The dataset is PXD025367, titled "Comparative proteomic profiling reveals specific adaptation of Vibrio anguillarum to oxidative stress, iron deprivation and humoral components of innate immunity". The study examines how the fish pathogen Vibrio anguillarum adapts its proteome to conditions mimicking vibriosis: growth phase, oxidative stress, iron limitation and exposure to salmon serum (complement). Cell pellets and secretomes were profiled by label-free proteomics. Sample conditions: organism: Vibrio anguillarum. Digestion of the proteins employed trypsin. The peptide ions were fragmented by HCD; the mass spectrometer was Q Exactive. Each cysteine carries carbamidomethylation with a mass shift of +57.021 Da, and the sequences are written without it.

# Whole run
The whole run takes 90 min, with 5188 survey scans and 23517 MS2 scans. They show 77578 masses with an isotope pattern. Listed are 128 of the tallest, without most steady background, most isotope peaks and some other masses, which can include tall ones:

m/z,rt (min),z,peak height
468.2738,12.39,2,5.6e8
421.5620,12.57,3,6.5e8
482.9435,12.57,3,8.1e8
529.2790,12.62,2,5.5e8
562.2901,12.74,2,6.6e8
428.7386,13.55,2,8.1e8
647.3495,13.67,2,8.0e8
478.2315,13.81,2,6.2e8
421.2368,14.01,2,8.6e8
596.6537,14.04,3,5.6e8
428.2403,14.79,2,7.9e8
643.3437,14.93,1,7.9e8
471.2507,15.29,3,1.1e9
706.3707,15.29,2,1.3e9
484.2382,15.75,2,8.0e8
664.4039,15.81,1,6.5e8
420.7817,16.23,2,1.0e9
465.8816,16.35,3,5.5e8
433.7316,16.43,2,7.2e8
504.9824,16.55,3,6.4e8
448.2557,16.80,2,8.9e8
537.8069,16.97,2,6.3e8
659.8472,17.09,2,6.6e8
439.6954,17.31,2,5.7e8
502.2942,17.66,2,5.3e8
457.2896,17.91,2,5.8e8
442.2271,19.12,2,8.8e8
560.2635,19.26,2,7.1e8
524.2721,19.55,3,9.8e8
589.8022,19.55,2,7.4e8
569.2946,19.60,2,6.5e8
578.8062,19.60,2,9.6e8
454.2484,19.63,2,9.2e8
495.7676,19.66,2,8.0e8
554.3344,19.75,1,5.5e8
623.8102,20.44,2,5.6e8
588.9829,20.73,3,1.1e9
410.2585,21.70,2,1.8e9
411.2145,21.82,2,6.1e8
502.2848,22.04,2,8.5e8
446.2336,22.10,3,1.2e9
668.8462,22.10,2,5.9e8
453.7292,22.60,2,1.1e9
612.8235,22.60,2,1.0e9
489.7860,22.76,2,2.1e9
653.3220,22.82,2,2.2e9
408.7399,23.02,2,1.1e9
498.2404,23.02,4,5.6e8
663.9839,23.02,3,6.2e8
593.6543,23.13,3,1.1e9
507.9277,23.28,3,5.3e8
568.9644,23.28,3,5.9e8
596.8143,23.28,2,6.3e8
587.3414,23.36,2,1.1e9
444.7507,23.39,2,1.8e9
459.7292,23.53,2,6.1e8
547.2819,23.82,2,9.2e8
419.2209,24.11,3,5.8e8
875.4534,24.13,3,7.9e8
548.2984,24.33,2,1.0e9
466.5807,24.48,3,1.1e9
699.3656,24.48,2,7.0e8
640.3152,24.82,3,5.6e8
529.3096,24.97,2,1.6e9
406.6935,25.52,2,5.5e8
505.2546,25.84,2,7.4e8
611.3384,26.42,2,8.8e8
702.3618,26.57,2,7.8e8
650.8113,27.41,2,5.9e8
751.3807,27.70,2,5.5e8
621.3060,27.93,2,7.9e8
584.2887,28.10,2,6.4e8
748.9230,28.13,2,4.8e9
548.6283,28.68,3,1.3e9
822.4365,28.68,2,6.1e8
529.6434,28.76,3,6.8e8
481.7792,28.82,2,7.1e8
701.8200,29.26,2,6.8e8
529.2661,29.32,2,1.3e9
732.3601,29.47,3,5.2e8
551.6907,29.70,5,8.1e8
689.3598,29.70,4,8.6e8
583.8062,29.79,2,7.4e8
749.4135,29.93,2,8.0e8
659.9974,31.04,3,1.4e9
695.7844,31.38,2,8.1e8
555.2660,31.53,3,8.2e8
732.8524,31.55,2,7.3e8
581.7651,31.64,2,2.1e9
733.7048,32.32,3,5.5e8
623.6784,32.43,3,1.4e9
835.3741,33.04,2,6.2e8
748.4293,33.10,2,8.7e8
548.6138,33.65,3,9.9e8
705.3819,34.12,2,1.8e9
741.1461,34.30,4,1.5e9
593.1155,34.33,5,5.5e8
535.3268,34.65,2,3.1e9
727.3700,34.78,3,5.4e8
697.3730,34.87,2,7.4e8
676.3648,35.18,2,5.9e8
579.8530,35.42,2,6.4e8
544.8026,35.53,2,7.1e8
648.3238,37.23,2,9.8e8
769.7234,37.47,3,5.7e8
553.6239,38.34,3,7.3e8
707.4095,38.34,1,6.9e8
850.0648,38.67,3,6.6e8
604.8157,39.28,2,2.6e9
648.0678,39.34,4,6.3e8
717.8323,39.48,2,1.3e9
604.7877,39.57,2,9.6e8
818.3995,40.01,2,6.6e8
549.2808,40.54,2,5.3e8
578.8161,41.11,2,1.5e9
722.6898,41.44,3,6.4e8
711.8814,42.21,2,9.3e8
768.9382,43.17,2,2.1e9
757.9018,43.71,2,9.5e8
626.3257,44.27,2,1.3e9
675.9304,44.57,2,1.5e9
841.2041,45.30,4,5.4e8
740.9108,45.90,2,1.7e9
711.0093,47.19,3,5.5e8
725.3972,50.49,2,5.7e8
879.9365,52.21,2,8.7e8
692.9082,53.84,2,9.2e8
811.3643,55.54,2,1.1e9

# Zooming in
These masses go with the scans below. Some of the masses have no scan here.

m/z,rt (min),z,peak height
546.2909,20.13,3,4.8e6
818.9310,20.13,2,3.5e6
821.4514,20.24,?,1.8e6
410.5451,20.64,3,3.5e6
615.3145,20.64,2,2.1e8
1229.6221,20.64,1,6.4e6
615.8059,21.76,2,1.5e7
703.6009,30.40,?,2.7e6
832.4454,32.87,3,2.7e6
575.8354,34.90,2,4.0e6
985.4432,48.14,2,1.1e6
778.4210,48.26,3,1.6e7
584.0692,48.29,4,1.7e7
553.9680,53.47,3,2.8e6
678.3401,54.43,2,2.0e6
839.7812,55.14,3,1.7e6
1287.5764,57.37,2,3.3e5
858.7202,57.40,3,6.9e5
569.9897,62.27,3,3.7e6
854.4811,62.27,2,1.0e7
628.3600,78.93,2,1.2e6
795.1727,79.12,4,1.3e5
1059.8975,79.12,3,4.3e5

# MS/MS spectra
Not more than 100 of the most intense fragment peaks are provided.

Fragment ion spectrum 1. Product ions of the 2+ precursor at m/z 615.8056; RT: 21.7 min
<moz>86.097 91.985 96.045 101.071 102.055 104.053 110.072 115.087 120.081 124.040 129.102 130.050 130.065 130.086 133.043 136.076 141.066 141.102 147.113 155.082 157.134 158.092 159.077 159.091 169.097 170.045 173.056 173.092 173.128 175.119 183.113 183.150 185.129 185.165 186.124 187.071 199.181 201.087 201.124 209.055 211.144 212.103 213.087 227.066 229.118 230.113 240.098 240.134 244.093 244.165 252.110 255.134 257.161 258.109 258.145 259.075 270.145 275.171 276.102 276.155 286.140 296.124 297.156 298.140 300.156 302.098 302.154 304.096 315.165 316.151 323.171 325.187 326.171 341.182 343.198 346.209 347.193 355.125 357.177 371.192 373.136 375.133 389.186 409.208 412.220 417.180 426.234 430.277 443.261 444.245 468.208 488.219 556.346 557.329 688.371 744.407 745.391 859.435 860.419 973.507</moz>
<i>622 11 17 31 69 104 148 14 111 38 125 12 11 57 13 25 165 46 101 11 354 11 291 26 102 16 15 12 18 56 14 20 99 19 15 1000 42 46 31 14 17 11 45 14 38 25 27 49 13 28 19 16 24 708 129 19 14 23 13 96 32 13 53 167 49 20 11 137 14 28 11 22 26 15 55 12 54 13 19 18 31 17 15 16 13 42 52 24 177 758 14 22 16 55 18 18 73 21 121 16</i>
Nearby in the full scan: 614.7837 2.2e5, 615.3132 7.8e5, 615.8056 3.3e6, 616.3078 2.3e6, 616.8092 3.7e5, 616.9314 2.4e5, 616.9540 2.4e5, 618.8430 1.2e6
Proposed peptide: GEAIDGMIPAQ[Deamidated]K
Confidence in the match: very likely, 85%
Peak identities: 187.071 is b2; 444.245 is y4; 258.109 is b3; 86.097 is L/I immonium; 157.134 is int. AI-CO; 159.077 is a2; 298.140 is int. PAQ[Deamidated]; 304.096 is int. DGM; 258.145 is y2-H2O; 129.102 is y1-H2O; 860.419 is y8; 104.053 is M immonium; 169.097 is int. PA; 147.113 is y1; 185.129 is int. AI; 276.155 is y2; 745.391 is y7; 102.055 is E immonium; 130.086 is y1-NH3; 557.329 is y5; 343.198 is a4; 347.193 is y3; 426.234 is y4-H2O; 300.156 is int. AID; 201.087 is int. EA; 141.102 is int. PA-CO; 417.180 is int. IDGM; 229.118 is int. ID; 286.140 is int. IDG; 201.124 is int. ID-CO; 240.098 is b3-H2O; 230.113 is a3; 183.150 is int. IP-CO; 357.177 is int. AIDG; 371.192 is b4; 688.371 is y6; 211.144 is int. IP; 973.507 is y9; 173.056 is int. DG; 468.208 is b5-H2O; 173.092 is int. EA-CO; 302.154 is int. GMI

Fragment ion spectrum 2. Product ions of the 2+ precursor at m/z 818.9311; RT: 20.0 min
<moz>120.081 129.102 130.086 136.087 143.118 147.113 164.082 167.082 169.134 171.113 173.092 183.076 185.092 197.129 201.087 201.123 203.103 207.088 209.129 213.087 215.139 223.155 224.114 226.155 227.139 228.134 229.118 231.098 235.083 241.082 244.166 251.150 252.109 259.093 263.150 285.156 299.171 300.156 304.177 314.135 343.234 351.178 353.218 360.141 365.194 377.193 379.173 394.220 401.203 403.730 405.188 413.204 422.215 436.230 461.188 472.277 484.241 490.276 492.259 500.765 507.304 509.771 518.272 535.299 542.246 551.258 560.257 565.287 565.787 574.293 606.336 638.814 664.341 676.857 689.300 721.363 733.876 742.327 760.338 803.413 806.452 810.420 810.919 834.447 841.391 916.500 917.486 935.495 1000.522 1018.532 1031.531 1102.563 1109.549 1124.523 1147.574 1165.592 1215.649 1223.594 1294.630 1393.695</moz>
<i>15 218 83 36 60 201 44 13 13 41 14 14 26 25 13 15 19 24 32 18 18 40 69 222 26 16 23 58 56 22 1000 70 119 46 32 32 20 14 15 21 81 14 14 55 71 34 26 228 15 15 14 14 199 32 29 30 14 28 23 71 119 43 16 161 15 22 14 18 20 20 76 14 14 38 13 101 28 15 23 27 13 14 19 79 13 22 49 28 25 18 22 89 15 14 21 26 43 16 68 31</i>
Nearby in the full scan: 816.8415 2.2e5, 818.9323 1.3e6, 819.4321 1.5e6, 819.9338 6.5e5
Proposed peptide: AVNHLADLTTEEVPK
Confidence in the match: near certain, 99%
Peak identities: 244.166 is y2; 394.220 is a4; 226.155 is y2-H2O; 129.102 is y1-H2O; 147.113 is y1; 422.215 is b4; 535.299 is b5; 507.304 is a5; 252.109 is int. NH; 721.363 is b7; 1102.563 is y10; 130.086 is y1-NH3; 343.234 is y3; 834.447 is b8; 606.336 is b6; 365.194 is int. NHL; 251.150 is int. HL; 224.114 is int. NH-CO; 1294.630 is b12; 143.118 is a2; 231.098 is int. TE; 360.141 is int. TEE; 917.486 is b9-H2O; 259.093 is int. EE; 509.771 is b10-H2O++; 1215.649 is y11; 171.113 is b2; 223.155 is int. HL-CO; 676.857 is y12++; 436.230 is int. NHLA; 285.156 is b3; 1393.695 is b13; 472.277 is y4; 461.188 is int. TTEE; 935.495 is b9; 733.876 is y13++; 803.413 is y7; 185.092 is int. TT-H2O; 227.139 is y2-NH3; 1165.592 is b11; 197.129 is int. VP; 229.118 is int. DL; 241.082 is int. EE-H2O; 1031.531 is y9; 916.500 is y8; 1147.574 is b11-H2O; 574.293 is b11-H2O++; 203.103 is int. TT; 810.919 is prec-NH3++ M+1; 213.087 is int. TE-H2O; 1018.532 is b10-H2O; 215.139 is int. LT; 518.272 is b5-NH3; 201.123 is int. DL-CO; 401.203 is int. ADLT; 405.188 is b4-NH3; 351.178 is int. VNH; 300.156 is int. LAD; 810.420 is prec-NH3++; 638.814 is b12-H2O++; 806.452 is a8; 169.134 is int. VP-CO

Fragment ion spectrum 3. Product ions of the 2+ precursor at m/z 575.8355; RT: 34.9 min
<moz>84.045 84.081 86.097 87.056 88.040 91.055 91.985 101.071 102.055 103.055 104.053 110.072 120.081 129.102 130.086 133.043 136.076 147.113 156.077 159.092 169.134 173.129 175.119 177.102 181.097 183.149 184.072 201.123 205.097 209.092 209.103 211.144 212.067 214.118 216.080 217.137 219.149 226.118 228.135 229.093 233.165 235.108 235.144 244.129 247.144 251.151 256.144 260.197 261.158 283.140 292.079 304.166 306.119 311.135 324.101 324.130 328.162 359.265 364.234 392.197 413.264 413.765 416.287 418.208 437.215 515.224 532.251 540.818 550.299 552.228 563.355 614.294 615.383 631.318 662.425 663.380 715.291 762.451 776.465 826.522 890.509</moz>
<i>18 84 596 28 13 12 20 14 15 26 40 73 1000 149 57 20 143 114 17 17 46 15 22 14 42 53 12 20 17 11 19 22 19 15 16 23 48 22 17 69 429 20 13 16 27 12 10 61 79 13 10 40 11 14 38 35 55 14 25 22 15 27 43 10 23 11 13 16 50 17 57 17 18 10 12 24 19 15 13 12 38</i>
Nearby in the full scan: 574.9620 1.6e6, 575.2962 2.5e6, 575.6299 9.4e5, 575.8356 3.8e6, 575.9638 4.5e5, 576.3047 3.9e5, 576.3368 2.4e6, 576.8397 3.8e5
Proposed peptide: FINNVFGVIK
Confidence in the match: near certain, 99%
Peak identities: 120.081 is F immonium; 86.097 is L/I immonium; 233.165 is a2; 129.102 is y1-H2O; 147.113 is y1; 84.081 is K-NH3 immonium; 261.158 is b2; 229.093 is int. NN; 260.197 is y2; 130.086 is y1-NH3; 563.355 is y5; 328.162 is int. NNV; 219.149 is int. VF-CO; 416.287 is y4; 304.166 is int. VFG; 890.509 is y8; 87.056 is N immonium; 247.144 is int. VF; 205.097 is int. FG; 228.135 is int. IN; 214.118 is int. NV; 359.265 is y3; 177.102 is int. FG-CO; 776.465 is y7; 662.425 is y6; 418.208 is int. NVFG
Probably mixed in: ILHADIVFVFCM[Oxidation]NK/3 at m/z 574.96, with 364.234 is b3; 550.299 is b5; 663.380 is b6; 715.291 is y5; 762.451 is b7

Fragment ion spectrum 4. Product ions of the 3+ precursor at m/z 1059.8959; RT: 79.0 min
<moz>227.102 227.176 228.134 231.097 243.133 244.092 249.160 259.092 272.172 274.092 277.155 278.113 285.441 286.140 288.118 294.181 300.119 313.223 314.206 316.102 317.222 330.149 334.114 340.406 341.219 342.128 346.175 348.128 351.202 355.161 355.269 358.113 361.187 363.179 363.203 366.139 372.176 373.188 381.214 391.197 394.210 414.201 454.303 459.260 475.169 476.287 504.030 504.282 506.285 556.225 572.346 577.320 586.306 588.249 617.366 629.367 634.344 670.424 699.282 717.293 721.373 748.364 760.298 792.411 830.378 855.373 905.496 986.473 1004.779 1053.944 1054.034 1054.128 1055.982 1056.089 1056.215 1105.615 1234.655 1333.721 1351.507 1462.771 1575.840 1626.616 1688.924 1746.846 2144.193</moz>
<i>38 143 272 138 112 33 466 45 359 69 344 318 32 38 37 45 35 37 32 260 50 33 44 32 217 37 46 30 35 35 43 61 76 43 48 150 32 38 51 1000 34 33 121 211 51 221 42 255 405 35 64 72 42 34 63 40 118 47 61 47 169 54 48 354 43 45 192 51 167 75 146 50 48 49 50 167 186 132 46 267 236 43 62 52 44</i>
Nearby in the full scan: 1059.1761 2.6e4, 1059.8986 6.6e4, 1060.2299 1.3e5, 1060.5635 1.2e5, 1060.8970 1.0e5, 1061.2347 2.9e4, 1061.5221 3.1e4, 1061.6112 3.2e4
Proposed peptide: LYNLLGVEDTEELLIEVESLIASGAPHPR
Confidence in the match: near certain, 99%
Peak identities: 391.197 is b3; 249.160 is a2; 506.285 is y4; 272.172 is y2; 792.411 is y8; 277.155 is b2; 278.113 is int. YN; 228.134 is int. NL; 1462.771 is y14; 504.282 is b4; 1575.840 is y15; 476.287 is a4; 341.219 is int. NLL; 905.496 is y9; 1234.655 is y12; 721.373 is y7; 1105.615 is y11; 227.176 is int. LL; 231.097 is int. TE; 1333.721 is y13; 634.344 is y6; 243.133 is int. EL; 361.187 is y7++; 577.320 is y5; 617.366 is b5; 1688.924 is y16; 475.169 is int. EDTE; 363.203 is a3; 259.092 is int. EE; 363.179 is int. GAPH; 373.188 is b3-H2O; 286.140 is int. GVE; 314.206 is int. SLI; 372.176 is int. EEL

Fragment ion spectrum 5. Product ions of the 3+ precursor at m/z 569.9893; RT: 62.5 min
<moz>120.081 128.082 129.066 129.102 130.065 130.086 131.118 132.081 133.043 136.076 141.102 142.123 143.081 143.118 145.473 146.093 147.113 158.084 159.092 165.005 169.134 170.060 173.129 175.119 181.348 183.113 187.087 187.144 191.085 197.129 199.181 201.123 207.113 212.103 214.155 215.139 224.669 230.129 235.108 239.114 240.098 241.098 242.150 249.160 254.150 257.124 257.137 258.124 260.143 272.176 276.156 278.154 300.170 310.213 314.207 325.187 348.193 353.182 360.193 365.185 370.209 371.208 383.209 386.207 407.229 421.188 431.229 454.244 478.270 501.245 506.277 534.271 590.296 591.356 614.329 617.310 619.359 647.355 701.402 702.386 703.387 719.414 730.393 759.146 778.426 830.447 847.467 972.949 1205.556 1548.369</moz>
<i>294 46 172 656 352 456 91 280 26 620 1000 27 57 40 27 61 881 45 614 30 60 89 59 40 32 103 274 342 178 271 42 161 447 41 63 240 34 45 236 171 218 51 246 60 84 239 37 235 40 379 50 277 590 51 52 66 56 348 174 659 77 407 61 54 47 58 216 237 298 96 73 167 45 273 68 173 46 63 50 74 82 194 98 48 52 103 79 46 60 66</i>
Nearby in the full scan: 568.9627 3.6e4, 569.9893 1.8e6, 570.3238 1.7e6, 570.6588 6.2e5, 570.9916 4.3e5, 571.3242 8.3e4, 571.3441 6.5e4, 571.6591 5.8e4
Proposed peptide: LWAYLTIQQLLSMK
Confidence in the match: near certain, 99%
Peak identities: 147.113 is y1; 365.185 is y3; 129.102 is y1-H2O; 136.076 is Y immonium; 159.092 is W immonium; 300.170 is b2; 130.086 is y1-NH3; 371.208 is b3; 272.176 is a2; 478.270 is y4; 278.154 is y2; 591.356 is y5; 719.414 is y6; 534.271 is b4; 830.447 is y7-NH3; 730.393 is b6-H2O; 847.467 is y7; 370.209 is int. IQQ; 702.386 is y6-NH3; 506.277 is a4; 647.355 is b5; 421.188 is int. WAY; 348.193 is int. AYL; 314.207 is int. LLS; 701.402 is y6-H2O; 619.359 is a5; 260.143 is y2-H2O

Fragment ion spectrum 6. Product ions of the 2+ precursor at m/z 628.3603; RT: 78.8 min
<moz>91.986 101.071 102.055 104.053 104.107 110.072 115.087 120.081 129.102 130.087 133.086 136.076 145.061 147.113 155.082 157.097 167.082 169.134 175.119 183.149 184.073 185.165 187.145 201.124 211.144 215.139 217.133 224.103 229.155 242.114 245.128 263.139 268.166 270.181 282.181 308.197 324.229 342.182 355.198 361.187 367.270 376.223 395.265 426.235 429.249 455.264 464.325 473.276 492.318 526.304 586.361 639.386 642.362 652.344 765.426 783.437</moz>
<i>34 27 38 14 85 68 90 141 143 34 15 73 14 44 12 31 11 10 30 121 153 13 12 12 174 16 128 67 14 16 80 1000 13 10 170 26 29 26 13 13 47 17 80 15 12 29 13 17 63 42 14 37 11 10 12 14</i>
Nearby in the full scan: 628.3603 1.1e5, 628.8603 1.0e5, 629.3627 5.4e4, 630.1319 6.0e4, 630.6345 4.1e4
Proposed peptide: GSPFPLALPLPF
Confidence in the match: near certain, 99%
Peak identities: 263.139 is y2; 282.181 is int. PLA; 120.081 is F immonium; 245.128 is y2-H2O; 395.265 is int. PLAL; 224.103 is b3-H2O; 492.318 is int. PLALP; 526.304 is int. PFPLA; 639.386 is int. PFPLAL; 324.229 is int. LPL; 455.264 is y4-H2O; 342.182 is int. PFP; 308.197 is int. PLP; 473.276 is y4; 376.223 is y3; 242.114 is b3; 145.061 is b2; 586.361 is y5; 783.437 is b8; 765.426 is b8-H2O; 429.249 is int. FPLA; 652.344 is b7-H2O

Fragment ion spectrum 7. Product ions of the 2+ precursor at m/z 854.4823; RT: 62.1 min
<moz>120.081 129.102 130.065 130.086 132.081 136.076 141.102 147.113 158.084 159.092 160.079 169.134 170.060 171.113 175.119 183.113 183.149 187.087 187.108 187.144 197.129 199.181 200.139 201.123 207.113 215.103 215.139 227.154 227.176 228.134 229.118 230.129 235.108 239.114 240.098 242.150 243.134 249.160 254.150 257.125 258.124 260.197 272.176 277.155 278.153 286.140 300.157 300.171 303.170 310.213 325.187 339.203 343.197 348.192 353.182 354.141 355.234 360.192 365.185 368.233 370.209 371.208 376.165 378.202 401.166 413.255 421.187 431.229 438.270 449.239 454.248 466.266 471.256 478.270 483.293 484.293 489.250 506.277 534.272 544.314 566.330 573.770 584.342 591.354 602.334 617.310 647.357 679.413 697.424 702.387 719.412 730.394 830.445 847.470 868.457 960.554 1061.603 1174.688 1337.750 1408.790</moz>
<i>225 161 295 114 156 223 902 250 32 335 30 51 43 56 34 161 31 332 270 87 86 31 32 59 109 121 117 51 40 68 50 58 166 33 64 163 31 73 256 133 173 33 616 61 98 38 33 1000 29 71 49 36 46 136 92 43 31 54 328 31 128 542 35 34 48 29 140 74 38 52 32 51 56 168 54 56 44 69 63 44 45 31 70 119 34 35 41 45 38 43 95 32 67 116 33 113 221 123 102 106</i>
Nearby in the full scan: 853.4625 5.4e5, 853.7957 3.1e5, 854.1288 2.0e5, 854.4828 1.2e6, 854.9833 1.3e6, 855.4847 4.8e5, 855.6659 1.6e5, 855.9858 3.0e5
The same neutral mass as scan 5, at another charge and at about the same time. The peaks in common include that scan's b5, y1, y2, y3, y4, y5, y6 and y7.
Proposed peptide: LWAYLTIQQLLSMK
Confidence in the match: near certain, 99%
Peak identities: 300.171 is b2; 272.176 is a2; 371.208 is b3; 159.092 is W immonium; 365.185 is y3; 147.113 is y1; 136.076 is Y immonium; 1061.603 is y9; 258.124 is int. WA; 478.270 is y4; 235.108 is int. AY; 242.150 is int. IQ; 183.113 is int. LS-H2O; 129.102 is y1-H2O; 421.187 is int. WAY; 348.192 is int. AYL; 257.125 is int. QQ; 370.209 is int. IQQ; 1174.688 is y10; 591.354 is y5; 215.139 is int. LT; 847.470 is y7; 130.086 is y1-NH3; 960.554 is y8; 207.113 is int. AY-CO; 1408.790 is y12; 1337.750 is y11; 278.153 is y2; 719.412 is y6; 187.144 is int. LT-CO; 197.129 is int. LT-H2O; 249.160 is int. YL-CO; 506.277 is a4; 830.445 is y7-NH3; 534.272 is b4; 277.155 is int. YL; 201.123 is int. LS; 230.129 is int. WA-CO; 471.256 is int. TIQQ; 483.293 is int. IQQL; 360.192 is int. YLT-H2O; 449.239 is int. AYLT; 325.187 is int. TIQ-H2O; 343.197 is int. TIQ; 702.387 is y6-NH3; 647.357 is b5; 227.176 is int. LL; 378.202 is int. YLT; 730.394 is b6-H2O; 355.234 is int. QLL; 199.181 is int. LL-CO

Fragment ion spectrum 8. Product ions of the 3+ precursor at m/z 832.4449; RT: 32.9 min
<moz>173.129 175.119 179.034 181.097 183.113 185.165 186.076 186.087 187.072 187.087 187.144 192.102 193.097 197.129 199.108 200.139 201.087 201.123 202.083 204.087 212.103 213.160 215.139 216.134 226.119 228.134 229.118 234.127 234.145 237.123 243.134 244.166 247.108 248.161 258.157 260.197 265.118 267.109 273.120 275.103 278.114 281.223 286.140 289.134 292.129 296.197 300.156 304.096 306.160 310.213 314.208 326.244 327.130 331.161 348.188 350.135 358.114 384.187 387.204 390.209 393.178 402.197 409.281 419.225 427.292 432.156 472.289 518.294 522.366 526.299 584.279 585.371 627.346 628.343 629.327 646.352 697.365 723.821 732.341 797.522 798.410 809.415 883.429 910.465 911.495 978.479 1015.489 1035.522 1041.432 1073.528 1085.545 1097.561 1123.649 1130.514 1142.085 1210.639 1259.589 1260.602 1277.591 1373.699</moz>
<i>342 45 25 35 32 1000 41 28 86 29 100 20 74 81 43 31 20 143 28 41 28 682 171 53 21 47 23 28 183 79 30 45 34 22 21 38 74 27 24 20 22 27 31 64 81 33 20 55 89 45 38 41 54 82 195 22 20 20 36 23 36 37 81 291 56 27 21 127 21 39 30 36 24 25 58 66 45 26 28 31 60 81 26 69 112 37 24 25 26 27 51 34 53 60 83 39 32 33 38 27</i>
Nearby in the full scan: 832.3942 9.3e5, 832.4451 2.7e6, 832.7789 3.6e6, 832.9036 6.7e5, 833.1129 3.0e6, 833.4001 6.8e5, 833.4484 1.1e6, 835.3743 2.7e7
Proposed peptide: LVITITRPNDIGEYTYQVANSK
Confidence in the match: near certain, 99%
Peak identities: 185.165 is a2; 213.160 is b2; 419.225 is y4; 348.188 is y3; 234.145 is y2; 215.139 is int. IT; 518.294 is y5; 187.144 is int. IT-CO; 187.072 is int. GE; 1142.085 is y20++; 331.161 is y3-NH3; 197.129 is int. IT-H2O; 292.129 is int. YQ; 809.415 is y7; 409.281 is b4-H2O; 237.123 is int. YT-CO; 265.118 is int. YT; 910.465 is y8; 646.352 is y6; 629.327 is y6-NH3; 427.292 is b4; 327.130 is int. PND; 1123.649 is b10; 216.134 is y2-H2O; 1085.545 is y19++; 228.134 is int. QV; 326.244 is b3; 314.208 is int. VIT; 978.479 is y17++; 402.197 is y4-NH3; 393.178 is int. TYQ; 247.108 is int. YT-H2O; 296.197 is int. VIT-H2O; 1260.602 is y11 M+1; 1259.589 is y11; 797.522 is b7; 286.140 is int. DIG; 200.139 is int. QV-CO; 186.087 is int. AN; 212.103 is int. PN; 202.083 is int. NS; 1073.528 is y9; 628.343 is y6-H2O; 273.120 is int. ANS; 229.118 is int. DI; 350.135 is int. GEY; 522.366 is b5-H2O; 472.289 is int. TITR; 258.157 is int. TR; 300.156 is int. IGE
Probably mixed in: TVWFDCDLTHEIK/2 at m/z 832.39, with 201.123 is b2; 260.197 is y2; 387.204 is b3; 526.299 is y4; 627.346 is y5; 1015.489 is y8; 1130.514 is y9; 1277.591 is y10

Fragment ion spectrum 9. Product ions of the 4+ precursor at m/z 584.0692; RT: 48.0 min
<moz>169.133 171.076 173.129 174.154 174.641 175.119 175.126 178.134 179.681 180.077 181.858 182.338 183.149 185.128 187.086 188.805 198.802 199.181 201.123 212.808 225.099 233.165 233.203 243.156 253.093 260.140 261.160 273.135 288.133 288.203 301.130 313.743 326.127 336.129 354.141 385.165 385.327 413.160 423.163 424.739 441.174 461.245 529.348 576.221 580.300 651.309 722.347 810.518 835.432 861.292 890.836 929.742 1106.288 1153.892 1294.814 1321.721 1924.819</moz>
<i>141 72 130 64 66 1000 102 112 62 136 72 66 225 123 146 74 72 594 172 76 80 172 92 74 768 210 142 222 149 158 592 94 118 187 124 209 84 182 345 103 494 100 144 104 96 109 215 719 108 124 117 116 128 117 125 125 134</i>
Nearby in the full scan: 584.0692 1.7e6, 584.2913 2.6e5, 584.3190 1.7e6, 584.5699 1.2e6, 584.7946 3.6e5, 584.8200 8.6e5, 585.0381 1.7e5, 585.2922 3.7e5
Proposed peptide: DHTSPLALISGMHYPLAQLIR
Confidence in the match: near certain, 99%
Peak identities: 175.119 is y1; 253.093 is b2; 810.518 is y7; 301.130 is int. HY; 441.174 is b4; 423.163 is b4-H2O; 273.135 is int. HY-CO; 722.347 is b7; 336.129 is b3-H2O; 413.160 is int. SGMH; 201.123 is int. IS; 288.203 is y2; 529.348 is y4; 173.129 is int. IS-CO; 354.141 is b3; 185.128 is int. LA; 326.127 is int. GMH; 651.309 is b6; 835.432 is b8; 225.099 is a2

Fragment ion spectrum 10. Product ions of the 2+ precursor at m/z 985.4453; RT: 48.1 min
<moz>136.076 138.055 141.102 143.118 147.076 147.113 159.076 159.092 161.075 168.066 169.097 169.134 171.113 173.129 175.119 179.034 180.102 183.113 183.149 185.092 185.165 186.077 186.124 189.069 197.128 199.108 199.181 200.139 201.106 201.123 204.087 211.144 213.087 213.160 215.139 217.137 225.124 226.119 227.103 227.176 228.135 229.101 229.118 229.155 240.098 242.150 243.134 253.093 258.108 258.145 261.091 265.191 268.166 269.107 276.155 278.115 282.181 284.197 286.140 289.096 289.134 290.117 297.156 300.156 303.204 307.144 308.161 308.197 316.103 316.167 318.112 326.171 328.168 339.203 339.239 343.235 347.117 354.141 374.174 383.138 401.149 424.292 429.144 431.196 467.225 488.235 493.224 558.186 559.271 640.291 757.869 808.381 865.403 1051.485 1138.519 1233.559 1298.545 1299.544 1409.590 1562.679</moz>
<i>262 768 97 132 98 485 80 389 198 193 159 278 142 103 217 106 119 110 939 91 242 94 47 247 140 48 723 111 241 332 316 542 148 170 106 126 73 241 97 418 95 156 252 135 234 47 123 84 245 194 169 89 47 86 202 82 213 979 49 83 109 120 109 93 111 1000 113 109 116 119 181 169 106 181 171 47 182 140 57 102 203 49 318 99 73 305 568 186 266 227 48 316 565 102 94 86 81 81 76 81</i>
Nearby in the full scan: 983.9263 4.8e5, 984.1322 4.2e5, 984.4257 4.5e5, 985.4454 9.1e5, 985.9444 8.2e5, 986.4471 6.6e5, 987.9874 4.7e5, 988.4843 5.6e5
Proposed peptide: LLGMEQCSWGPAFWCK
Confidence in the match: near certain, 99%
Peak identities: 307.144 is y2; 284.197 is b3; 199.181 is a2; 493.224 is y3; 865.403 is y7; 147.113 is y1; 227.176 is b2; 159.092 is W immonium; 808.381 is y6; 226.119 is int. GPA; 640.291 is y4; 318.112 is int. GME; 290.117 is y2-NH3; 316.167 is int. PAF; 289.134 is y2-H2O; 1051.485 is y8; 431.196 is int. LGME; 1138.519 is y9; 1299.544 is y10 M+1; 1298.545 is y10

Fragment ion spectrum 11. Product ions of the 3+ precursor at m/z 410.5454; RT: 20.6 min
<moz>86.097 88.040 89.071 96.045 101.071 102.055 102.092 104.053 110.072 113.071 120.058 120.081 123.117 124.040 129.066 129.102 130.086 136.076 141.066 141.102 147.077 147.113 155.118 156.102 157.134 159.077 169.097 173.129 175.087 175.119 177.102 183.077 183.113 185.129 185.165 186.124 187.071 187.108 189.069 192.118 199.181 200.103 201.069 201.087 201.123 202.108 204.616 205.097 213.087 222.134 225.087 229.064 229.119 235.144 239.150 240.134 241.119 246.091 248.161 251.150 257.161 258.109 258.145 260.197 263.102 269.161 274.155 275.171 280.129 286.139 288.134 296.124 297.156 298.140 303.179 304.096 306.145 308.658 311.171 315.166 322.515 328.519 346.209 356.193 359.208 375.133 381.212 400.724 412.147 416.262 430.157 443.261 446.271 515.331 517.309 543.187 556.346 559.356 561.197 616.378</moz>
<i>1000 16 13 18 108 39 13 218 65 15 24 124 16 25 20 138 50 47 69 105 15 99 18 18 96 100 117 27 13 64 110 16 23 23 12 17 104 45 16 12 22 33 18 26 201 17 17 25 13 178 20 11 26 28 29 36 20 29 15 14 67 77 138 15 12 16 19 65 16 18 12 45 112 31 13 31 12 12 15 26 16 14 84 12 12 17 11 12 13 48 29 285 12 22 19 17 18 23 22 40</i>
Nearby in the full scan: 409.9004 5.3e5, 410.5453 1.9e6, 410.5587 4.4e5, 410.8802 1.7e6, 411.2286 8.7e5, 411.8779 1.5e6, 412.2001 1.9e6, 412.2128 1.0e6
Against scan 1, this peptide measures about 0.98 Da lighter. The peaks in common include that scan's b2, b3 and y1. Shifted by that mass: scan 1's y2 to 275.171, y3 to 346.209, y4 to 443.261, y5 to 556.346.
Proposed peptide: GEAIDGMIPAQK
Confidence in the match: near certain, 99%
Peak identities: 86.097 is L/I immonium; 443.261 is y4; 104.053 is M immonium; 201.123 is int. ID-CO; 222.134 is y4++; 258.145 is y2-NH3; 129.102 is y1-H2O; 169.097 is int. PA; 297.156 is int. PAQ; 101.071 is Q immonium; 141.102 is int. PA-CO; 187.071 is b2; 159.077 is a2; 147.113 is y1; 157.134 is int. AI-CO; 346.209 is y3; 258.109 is b3; 257.161 is y2-H2O; 275.171 is y2; 130.086 is y1-NH3; 102.055 is E immonium; 200.103 is int. AQ; 304.096 is int. DGM; 229.119 is int. ID; 201.087 is int. EA; 185.129 is int. AI; 286.139 is int. IDG; 556.346 is y5; 183.077 is int. EA-H2O; 88.040 is D immonium; 189.069 is int. GM

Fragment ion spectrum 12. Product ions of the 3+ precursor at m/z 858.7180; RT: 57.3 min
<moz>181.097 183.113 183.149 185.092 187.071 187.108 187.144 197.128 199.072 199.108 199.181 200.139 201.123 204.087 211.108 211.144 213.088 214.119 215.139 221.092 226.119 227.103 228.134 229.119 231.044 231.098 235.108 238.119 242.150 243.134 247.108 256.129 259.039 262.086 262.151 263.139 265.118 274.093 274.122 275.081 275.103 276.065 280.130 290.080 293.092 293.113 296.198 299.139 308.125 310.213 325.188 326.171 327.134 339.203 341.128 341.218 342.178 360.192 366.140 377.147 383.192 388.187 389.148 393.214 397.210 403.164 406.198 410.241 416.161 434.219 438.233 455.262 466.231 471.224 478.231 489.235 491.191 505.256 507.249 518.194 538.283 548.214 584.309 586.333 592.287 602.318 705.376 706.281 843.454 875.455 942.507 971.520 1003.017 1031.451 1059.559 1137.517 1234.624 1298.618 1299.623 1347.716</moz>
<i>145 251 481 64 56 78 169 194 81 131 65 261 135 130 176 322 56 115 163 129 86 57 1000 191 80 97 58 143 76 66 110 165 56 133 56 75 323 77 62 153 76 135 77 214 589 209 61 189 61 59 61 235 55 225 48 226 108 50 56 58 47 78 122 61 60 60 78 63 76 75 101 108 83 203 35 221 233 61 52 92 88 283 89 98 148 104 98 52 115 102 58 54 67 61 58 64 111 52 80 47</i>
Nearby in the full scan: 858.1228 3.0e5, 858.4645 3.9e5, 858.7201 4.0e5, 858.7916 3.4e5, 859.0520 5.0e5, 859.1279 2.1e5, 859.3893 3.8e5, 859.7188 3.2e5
Proposed peptide: EYLTLCEVEVYGSPLDGTGPTCN
Confidence in the match: very likely, 90%
Peak identities: 293.092 is y2; 265.118 is a2; 548.214 is y5; 491.191 is y4; 489.235 is b4-H2O; 293.113 is b2; 275.081 is y2-H2O; 276.065 is y2-NH3; 602.318 is b5-H2O; 406.198 is b3; 388.187 is b3-H2O; 275.103 is b2-H2O; 1137.517 is b9; 1031.451 is y10; 507.249 is b4; 706.281 is y7

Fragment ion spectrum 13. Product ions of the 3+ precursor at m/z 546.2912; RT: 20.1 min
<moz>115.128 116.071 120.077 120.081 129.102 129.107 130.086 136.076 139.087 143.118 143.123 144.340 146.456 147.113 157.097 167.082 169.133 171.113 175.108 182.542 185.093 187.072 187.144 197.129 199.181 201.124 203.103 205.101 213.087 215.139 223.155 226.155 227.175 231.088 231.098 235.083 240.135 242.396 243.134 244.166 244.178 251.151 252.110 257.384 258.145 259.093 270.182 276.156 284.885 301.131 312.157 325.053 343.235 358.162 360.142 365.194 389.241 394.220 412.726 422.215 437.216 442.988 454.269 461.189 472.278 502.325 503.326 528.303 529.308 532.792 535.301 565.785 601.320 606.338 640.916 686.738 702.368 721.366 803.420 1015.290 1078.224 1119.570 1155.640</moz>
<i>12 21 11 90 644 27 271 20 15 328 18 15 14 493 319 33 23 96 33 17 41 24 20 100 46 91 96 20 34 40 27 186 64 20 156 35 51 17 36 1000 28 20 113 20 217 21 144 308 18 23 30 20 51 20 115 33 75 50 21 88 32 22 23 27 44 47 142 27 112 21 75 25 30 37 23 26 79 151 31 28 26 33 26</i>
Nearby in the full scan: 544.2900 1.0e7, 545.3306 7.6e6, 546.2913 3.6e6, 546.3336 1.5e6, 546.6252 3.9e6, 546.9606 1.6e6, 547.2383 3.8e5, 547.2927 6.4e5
Same neutral mass as scan 2, in a different charge state and at about the same time. Recurring here: that scan's b5, b6, b7, y1, y2, y3, y4 and y7.
Proposed peptide: AVNHLADLTTEEVPK
Confidence in the match: near certain, 99%
Peak identities: 244.166 is y2; 129.102 is y1-H2O; 147.113 is y1; 143.118 is a2; 130.086 is y1-NH3; 226.155 is y2-H2O; 721.366 is b7; 360.142 is int. TEE; 171.113 is b2; 422.215 is b4; 702.368 is y6; 535.301 is b5; 343.235 is y3; 394.220 is a4; 472.278 is y4; 606.338 is b6; 365.194 is int. NHL; 437.216 is int. HLAD; 803.420 is y7; 601.320 is y5; 461.189 is int. TTEE; 454.269 is y4-H2O; 358.162 is int. EEV

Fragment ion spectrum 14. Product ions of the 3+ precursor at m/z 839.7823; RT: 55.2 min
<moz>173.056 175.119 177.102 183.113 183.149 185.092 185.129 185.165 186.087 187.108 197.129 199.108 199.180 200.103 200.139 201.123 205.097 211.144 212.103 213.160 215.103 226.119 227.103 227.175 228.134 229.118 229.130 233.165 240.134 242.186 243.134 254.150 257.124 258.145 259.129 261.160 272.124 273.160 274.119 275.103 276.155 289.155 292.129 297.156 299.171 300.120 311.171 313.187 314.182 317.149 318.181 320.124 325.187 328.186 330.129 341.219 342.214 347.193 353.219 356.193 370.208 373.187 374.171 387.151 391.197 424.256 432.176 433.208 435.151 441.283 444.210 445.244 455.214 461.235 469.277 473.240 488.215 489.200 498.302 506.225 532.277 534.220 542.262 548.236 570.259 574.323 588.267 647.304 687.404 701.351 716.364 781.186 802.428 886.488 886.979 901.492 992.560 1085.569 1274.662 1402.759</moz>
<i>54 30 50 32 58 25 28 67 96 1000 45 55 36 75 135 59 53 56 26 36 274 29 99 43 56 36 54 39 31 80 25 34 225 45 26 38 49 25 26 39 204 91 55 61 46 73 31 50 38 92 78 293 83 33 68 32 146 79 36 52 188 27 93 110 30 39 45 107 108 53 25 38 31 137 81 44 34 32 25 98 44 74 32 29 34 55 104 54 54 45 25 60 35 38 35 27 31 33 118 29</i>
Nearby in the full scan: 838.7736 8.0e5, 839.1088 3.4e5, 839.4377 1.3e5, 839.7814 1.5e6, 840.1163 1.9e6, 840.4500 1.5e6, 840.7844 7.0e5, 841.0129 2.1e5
Proposed peptide: DVDGFLVGGAALKPEFVDIINAKQ[Deamidated]
Confidence in the match: near certain, 99%
Peak identities: 187.108 is a2; 320.124 is int. DGF; 215.103 is b2; 257.124 is int. GGAA; 276.155 is y2; 461.235 is y4; 1274.662 is y11; 387.151 is b4; 433.208 is int. DGFL; 588.267 is int. PEFVD; 506.225 is a5; 186.087 is int. GGA; 374.171 is int. PEF; 347.193 is y3; 318.181 is int. GFL; 200.103 is int. GAA; 534.220 is b5; 330.129 is b3; 574.323 is y5; 647.304 is b6; 687.404 is y6; 313.187 is int. GAAL; 272.124 is int. VDG; 299.171 is int. INA; 258.145 is y2-H2O; 701.351 is int. PEFVDI; 473.240 is int. PEFV; 314.182 is int. NAK; 886.488 is y17++; 802.428 is y7; 328.186 is int. VDI; 341.219 is int. IIN; 992.560 is y19++; 1402.759 is y12; 901.492 is y8; 259.129 is y2-NH3; 444.210 is y4-NH3

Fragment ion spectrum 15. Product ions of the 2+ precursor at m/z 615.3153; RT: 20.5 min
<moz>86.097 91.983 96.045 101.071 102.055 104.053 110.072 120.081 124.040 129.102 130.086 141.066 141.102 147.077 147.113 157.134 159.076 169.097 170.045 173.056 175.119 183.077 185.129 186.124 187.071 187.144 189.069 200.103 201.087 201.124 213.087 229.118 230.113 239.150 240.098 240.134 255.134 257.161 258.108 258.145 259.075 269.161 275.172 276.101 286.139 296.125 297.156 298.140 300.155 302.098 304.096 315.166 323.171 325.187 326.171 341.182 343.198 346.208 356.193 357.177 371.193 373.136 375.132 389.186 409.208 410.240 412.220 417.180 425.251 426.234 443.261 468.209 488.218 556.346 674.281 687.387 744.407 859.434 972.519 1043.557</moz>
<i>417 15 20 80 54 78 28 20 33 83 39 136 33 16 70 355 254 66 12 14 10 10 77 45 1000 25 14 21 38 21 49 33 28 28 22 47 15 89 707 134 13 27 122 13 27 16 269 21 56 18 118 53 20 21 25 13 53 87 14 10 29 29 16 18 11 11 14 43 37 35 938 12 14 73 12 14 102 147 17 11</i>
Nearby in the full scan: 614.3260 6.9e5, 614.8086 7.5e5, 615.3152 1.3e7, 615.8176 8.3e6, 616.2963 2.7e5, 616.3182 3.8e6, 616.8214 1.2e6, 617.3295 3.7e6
The same neutral mass as scan 11, in a different charge state and at about the same time. Shared peaks include that scan's b2, b3, y1, y2, y3, y4 and y5.
Proposed peptide: GEAIDGMIPAQK
Confidence in the match: near certain, 99%
Peak identities: 187.071 is b2; 443.261 is y4; 258.108 is b3; 86.097 is L/I immonium; 157.134 is int. AI-CO; 297.156 is int. PAQ; 159.076 is a2; 859.434 is y8; 258.145 is y2-NH3; 275.172 is y2; 304.096 is int. DGM; 744.407 is y7; 257.161 is y2-H2O; 346.208 is y3; 129.102 is y1-H2O; 101.071 is Q immonium; 104.053 is M immonium; 185.129 is int. AI; 556.346 is y5; 147.113 is y1; 169.097 is int. PA; 300.155 is int. AID; 102.055 is E immonium; 343.198 is a4; 417.180 is int. IDGM; 130.086 is y1-NH3; 201.087 is int. EA; 425.251 is y4-H2O; 426.234 is y4-NH3; 229.118 is int. ID; 141.102 is int. PA-CO; 371.193 is b4; 230.113 is a3; 286.139 is int. IDG; 240.098 is b3-H2O; 201.124 is int. ID-CO; 200.103 is int. AQ; 972.519 is y9; 173.056 is int. DG; 687.387 is y6; 189.069 is int. GM; 674.281 is b7; 468.209 is b5-H2O; 410.240 is int. IPAQ; 1043.557 is y10; 357.177 is int. AIDG; 183.077 is int. EA-H2O

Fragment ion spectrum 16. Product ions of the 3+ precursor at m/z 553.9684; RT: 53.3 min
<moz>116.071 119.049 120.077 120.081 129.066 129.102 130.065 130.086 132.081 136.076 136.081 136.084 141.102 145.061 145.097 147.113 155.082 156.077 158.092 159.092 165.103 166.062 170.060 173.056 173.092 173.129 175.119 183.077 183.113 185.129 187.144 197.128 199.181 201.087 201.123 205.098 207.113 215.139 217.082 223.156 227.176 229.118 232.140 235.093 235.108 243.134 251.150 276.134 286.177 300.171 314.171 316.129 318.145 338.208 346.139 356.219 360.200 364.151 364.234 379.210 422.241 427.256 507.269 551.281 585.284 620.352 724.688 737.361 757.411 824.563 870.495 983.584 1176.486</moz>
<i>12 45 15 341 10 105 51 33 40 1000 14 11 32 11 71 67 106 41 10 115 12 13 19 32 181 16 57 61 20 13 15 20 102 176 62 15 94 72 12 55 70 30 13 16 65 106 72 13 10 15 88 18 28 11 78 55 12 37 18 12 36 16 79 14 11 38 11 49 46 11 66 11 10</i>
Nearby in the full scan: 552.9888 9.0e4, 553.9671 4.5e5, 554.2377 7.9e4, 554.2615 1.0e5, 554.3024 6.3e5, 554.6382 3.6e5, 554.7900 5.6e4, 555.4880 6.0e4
Proposed peptide: EAYAELILHIFQGR
Confidence in the match: near certain, 99%
Peak identities: 136.076 is Y immonium; 120.081 is F immonium; 173.092 is a2; 201.087 is b2; 243.134 is int. EL; 199.181 is int. LI-CO; 207.113 is int. AY-CO; 314.171 is int. AEL; 507.269 is y4; 346.139 is b3-H2O; 251.150 is int. LH; 215.139 is int. EL-CO; 227.176 is int. LI; 870.495 is y7; 235.108 is int. AY; 183.077 is b2-H2O; 175.119 is y1; 356.219 is int. ELI; 223.156 is int. LH-CO; 757.411 is y6; 620.352 is y5; 364.151 is b3; 364.234 is int. ILH; 427.256 is int. AELI; 232.140 is y2; 276.134 is int. FQ; 360.200 is y3; 379.210 is y6++; 983.584 is y8; 338.208 is int. ELI-H2O; 158.092 is y1-NH3

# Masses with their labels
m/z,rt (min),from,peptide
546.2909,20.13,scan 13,AVNHLADLTTEEVPK
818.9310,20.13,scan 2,AVNHLADLTTEEVPK
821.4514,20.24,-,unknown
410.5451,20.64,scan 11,GEAIDGMIPAQK
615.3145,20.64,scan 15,GEAIDGMIPAQK
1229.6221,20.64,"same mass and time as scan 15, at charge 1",GEAIDGMIPAQK
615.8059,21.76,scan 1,GEAIDGMIPAQ[Deamidated]K
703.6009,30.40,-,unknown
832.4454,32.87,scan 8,LVITITRPNDIGEYTYQVANSK
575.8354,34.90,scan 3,FINNVFGVIK
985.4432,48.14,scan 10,LLGMEQCSWGPAFWCK
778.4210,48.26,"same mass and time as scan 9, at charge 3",DHTSPLALISGMHYPLAQLIR
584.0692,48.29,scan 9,DHTSPLALISGMHYPLAQLIR
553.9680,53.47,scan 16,EAYAELILHIFQGR
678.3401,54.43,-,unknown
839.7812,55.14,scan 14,DVDGFLVGGAALKPEFVDIINAKQ[Deamidated]
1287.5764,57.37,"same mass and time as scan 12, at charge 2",EYLTLCEVEVYGSPLDGTGPTCN
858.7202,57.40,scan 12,EYLTLCEVEVYGSPLDGTGPTCN
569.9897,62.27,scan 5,LWAYLTIQQLLSMK
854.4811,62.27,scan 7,LWAYLTIQQLLSMK
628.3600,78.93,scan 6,GSPFPLALPLPF
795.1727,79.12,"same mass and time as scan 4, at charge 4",LYNLLGVEDTEELLIEVESLIASGAPHPR
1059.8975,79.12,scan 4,LYNLLGVEDTEELLIEVESLIASGAPHPR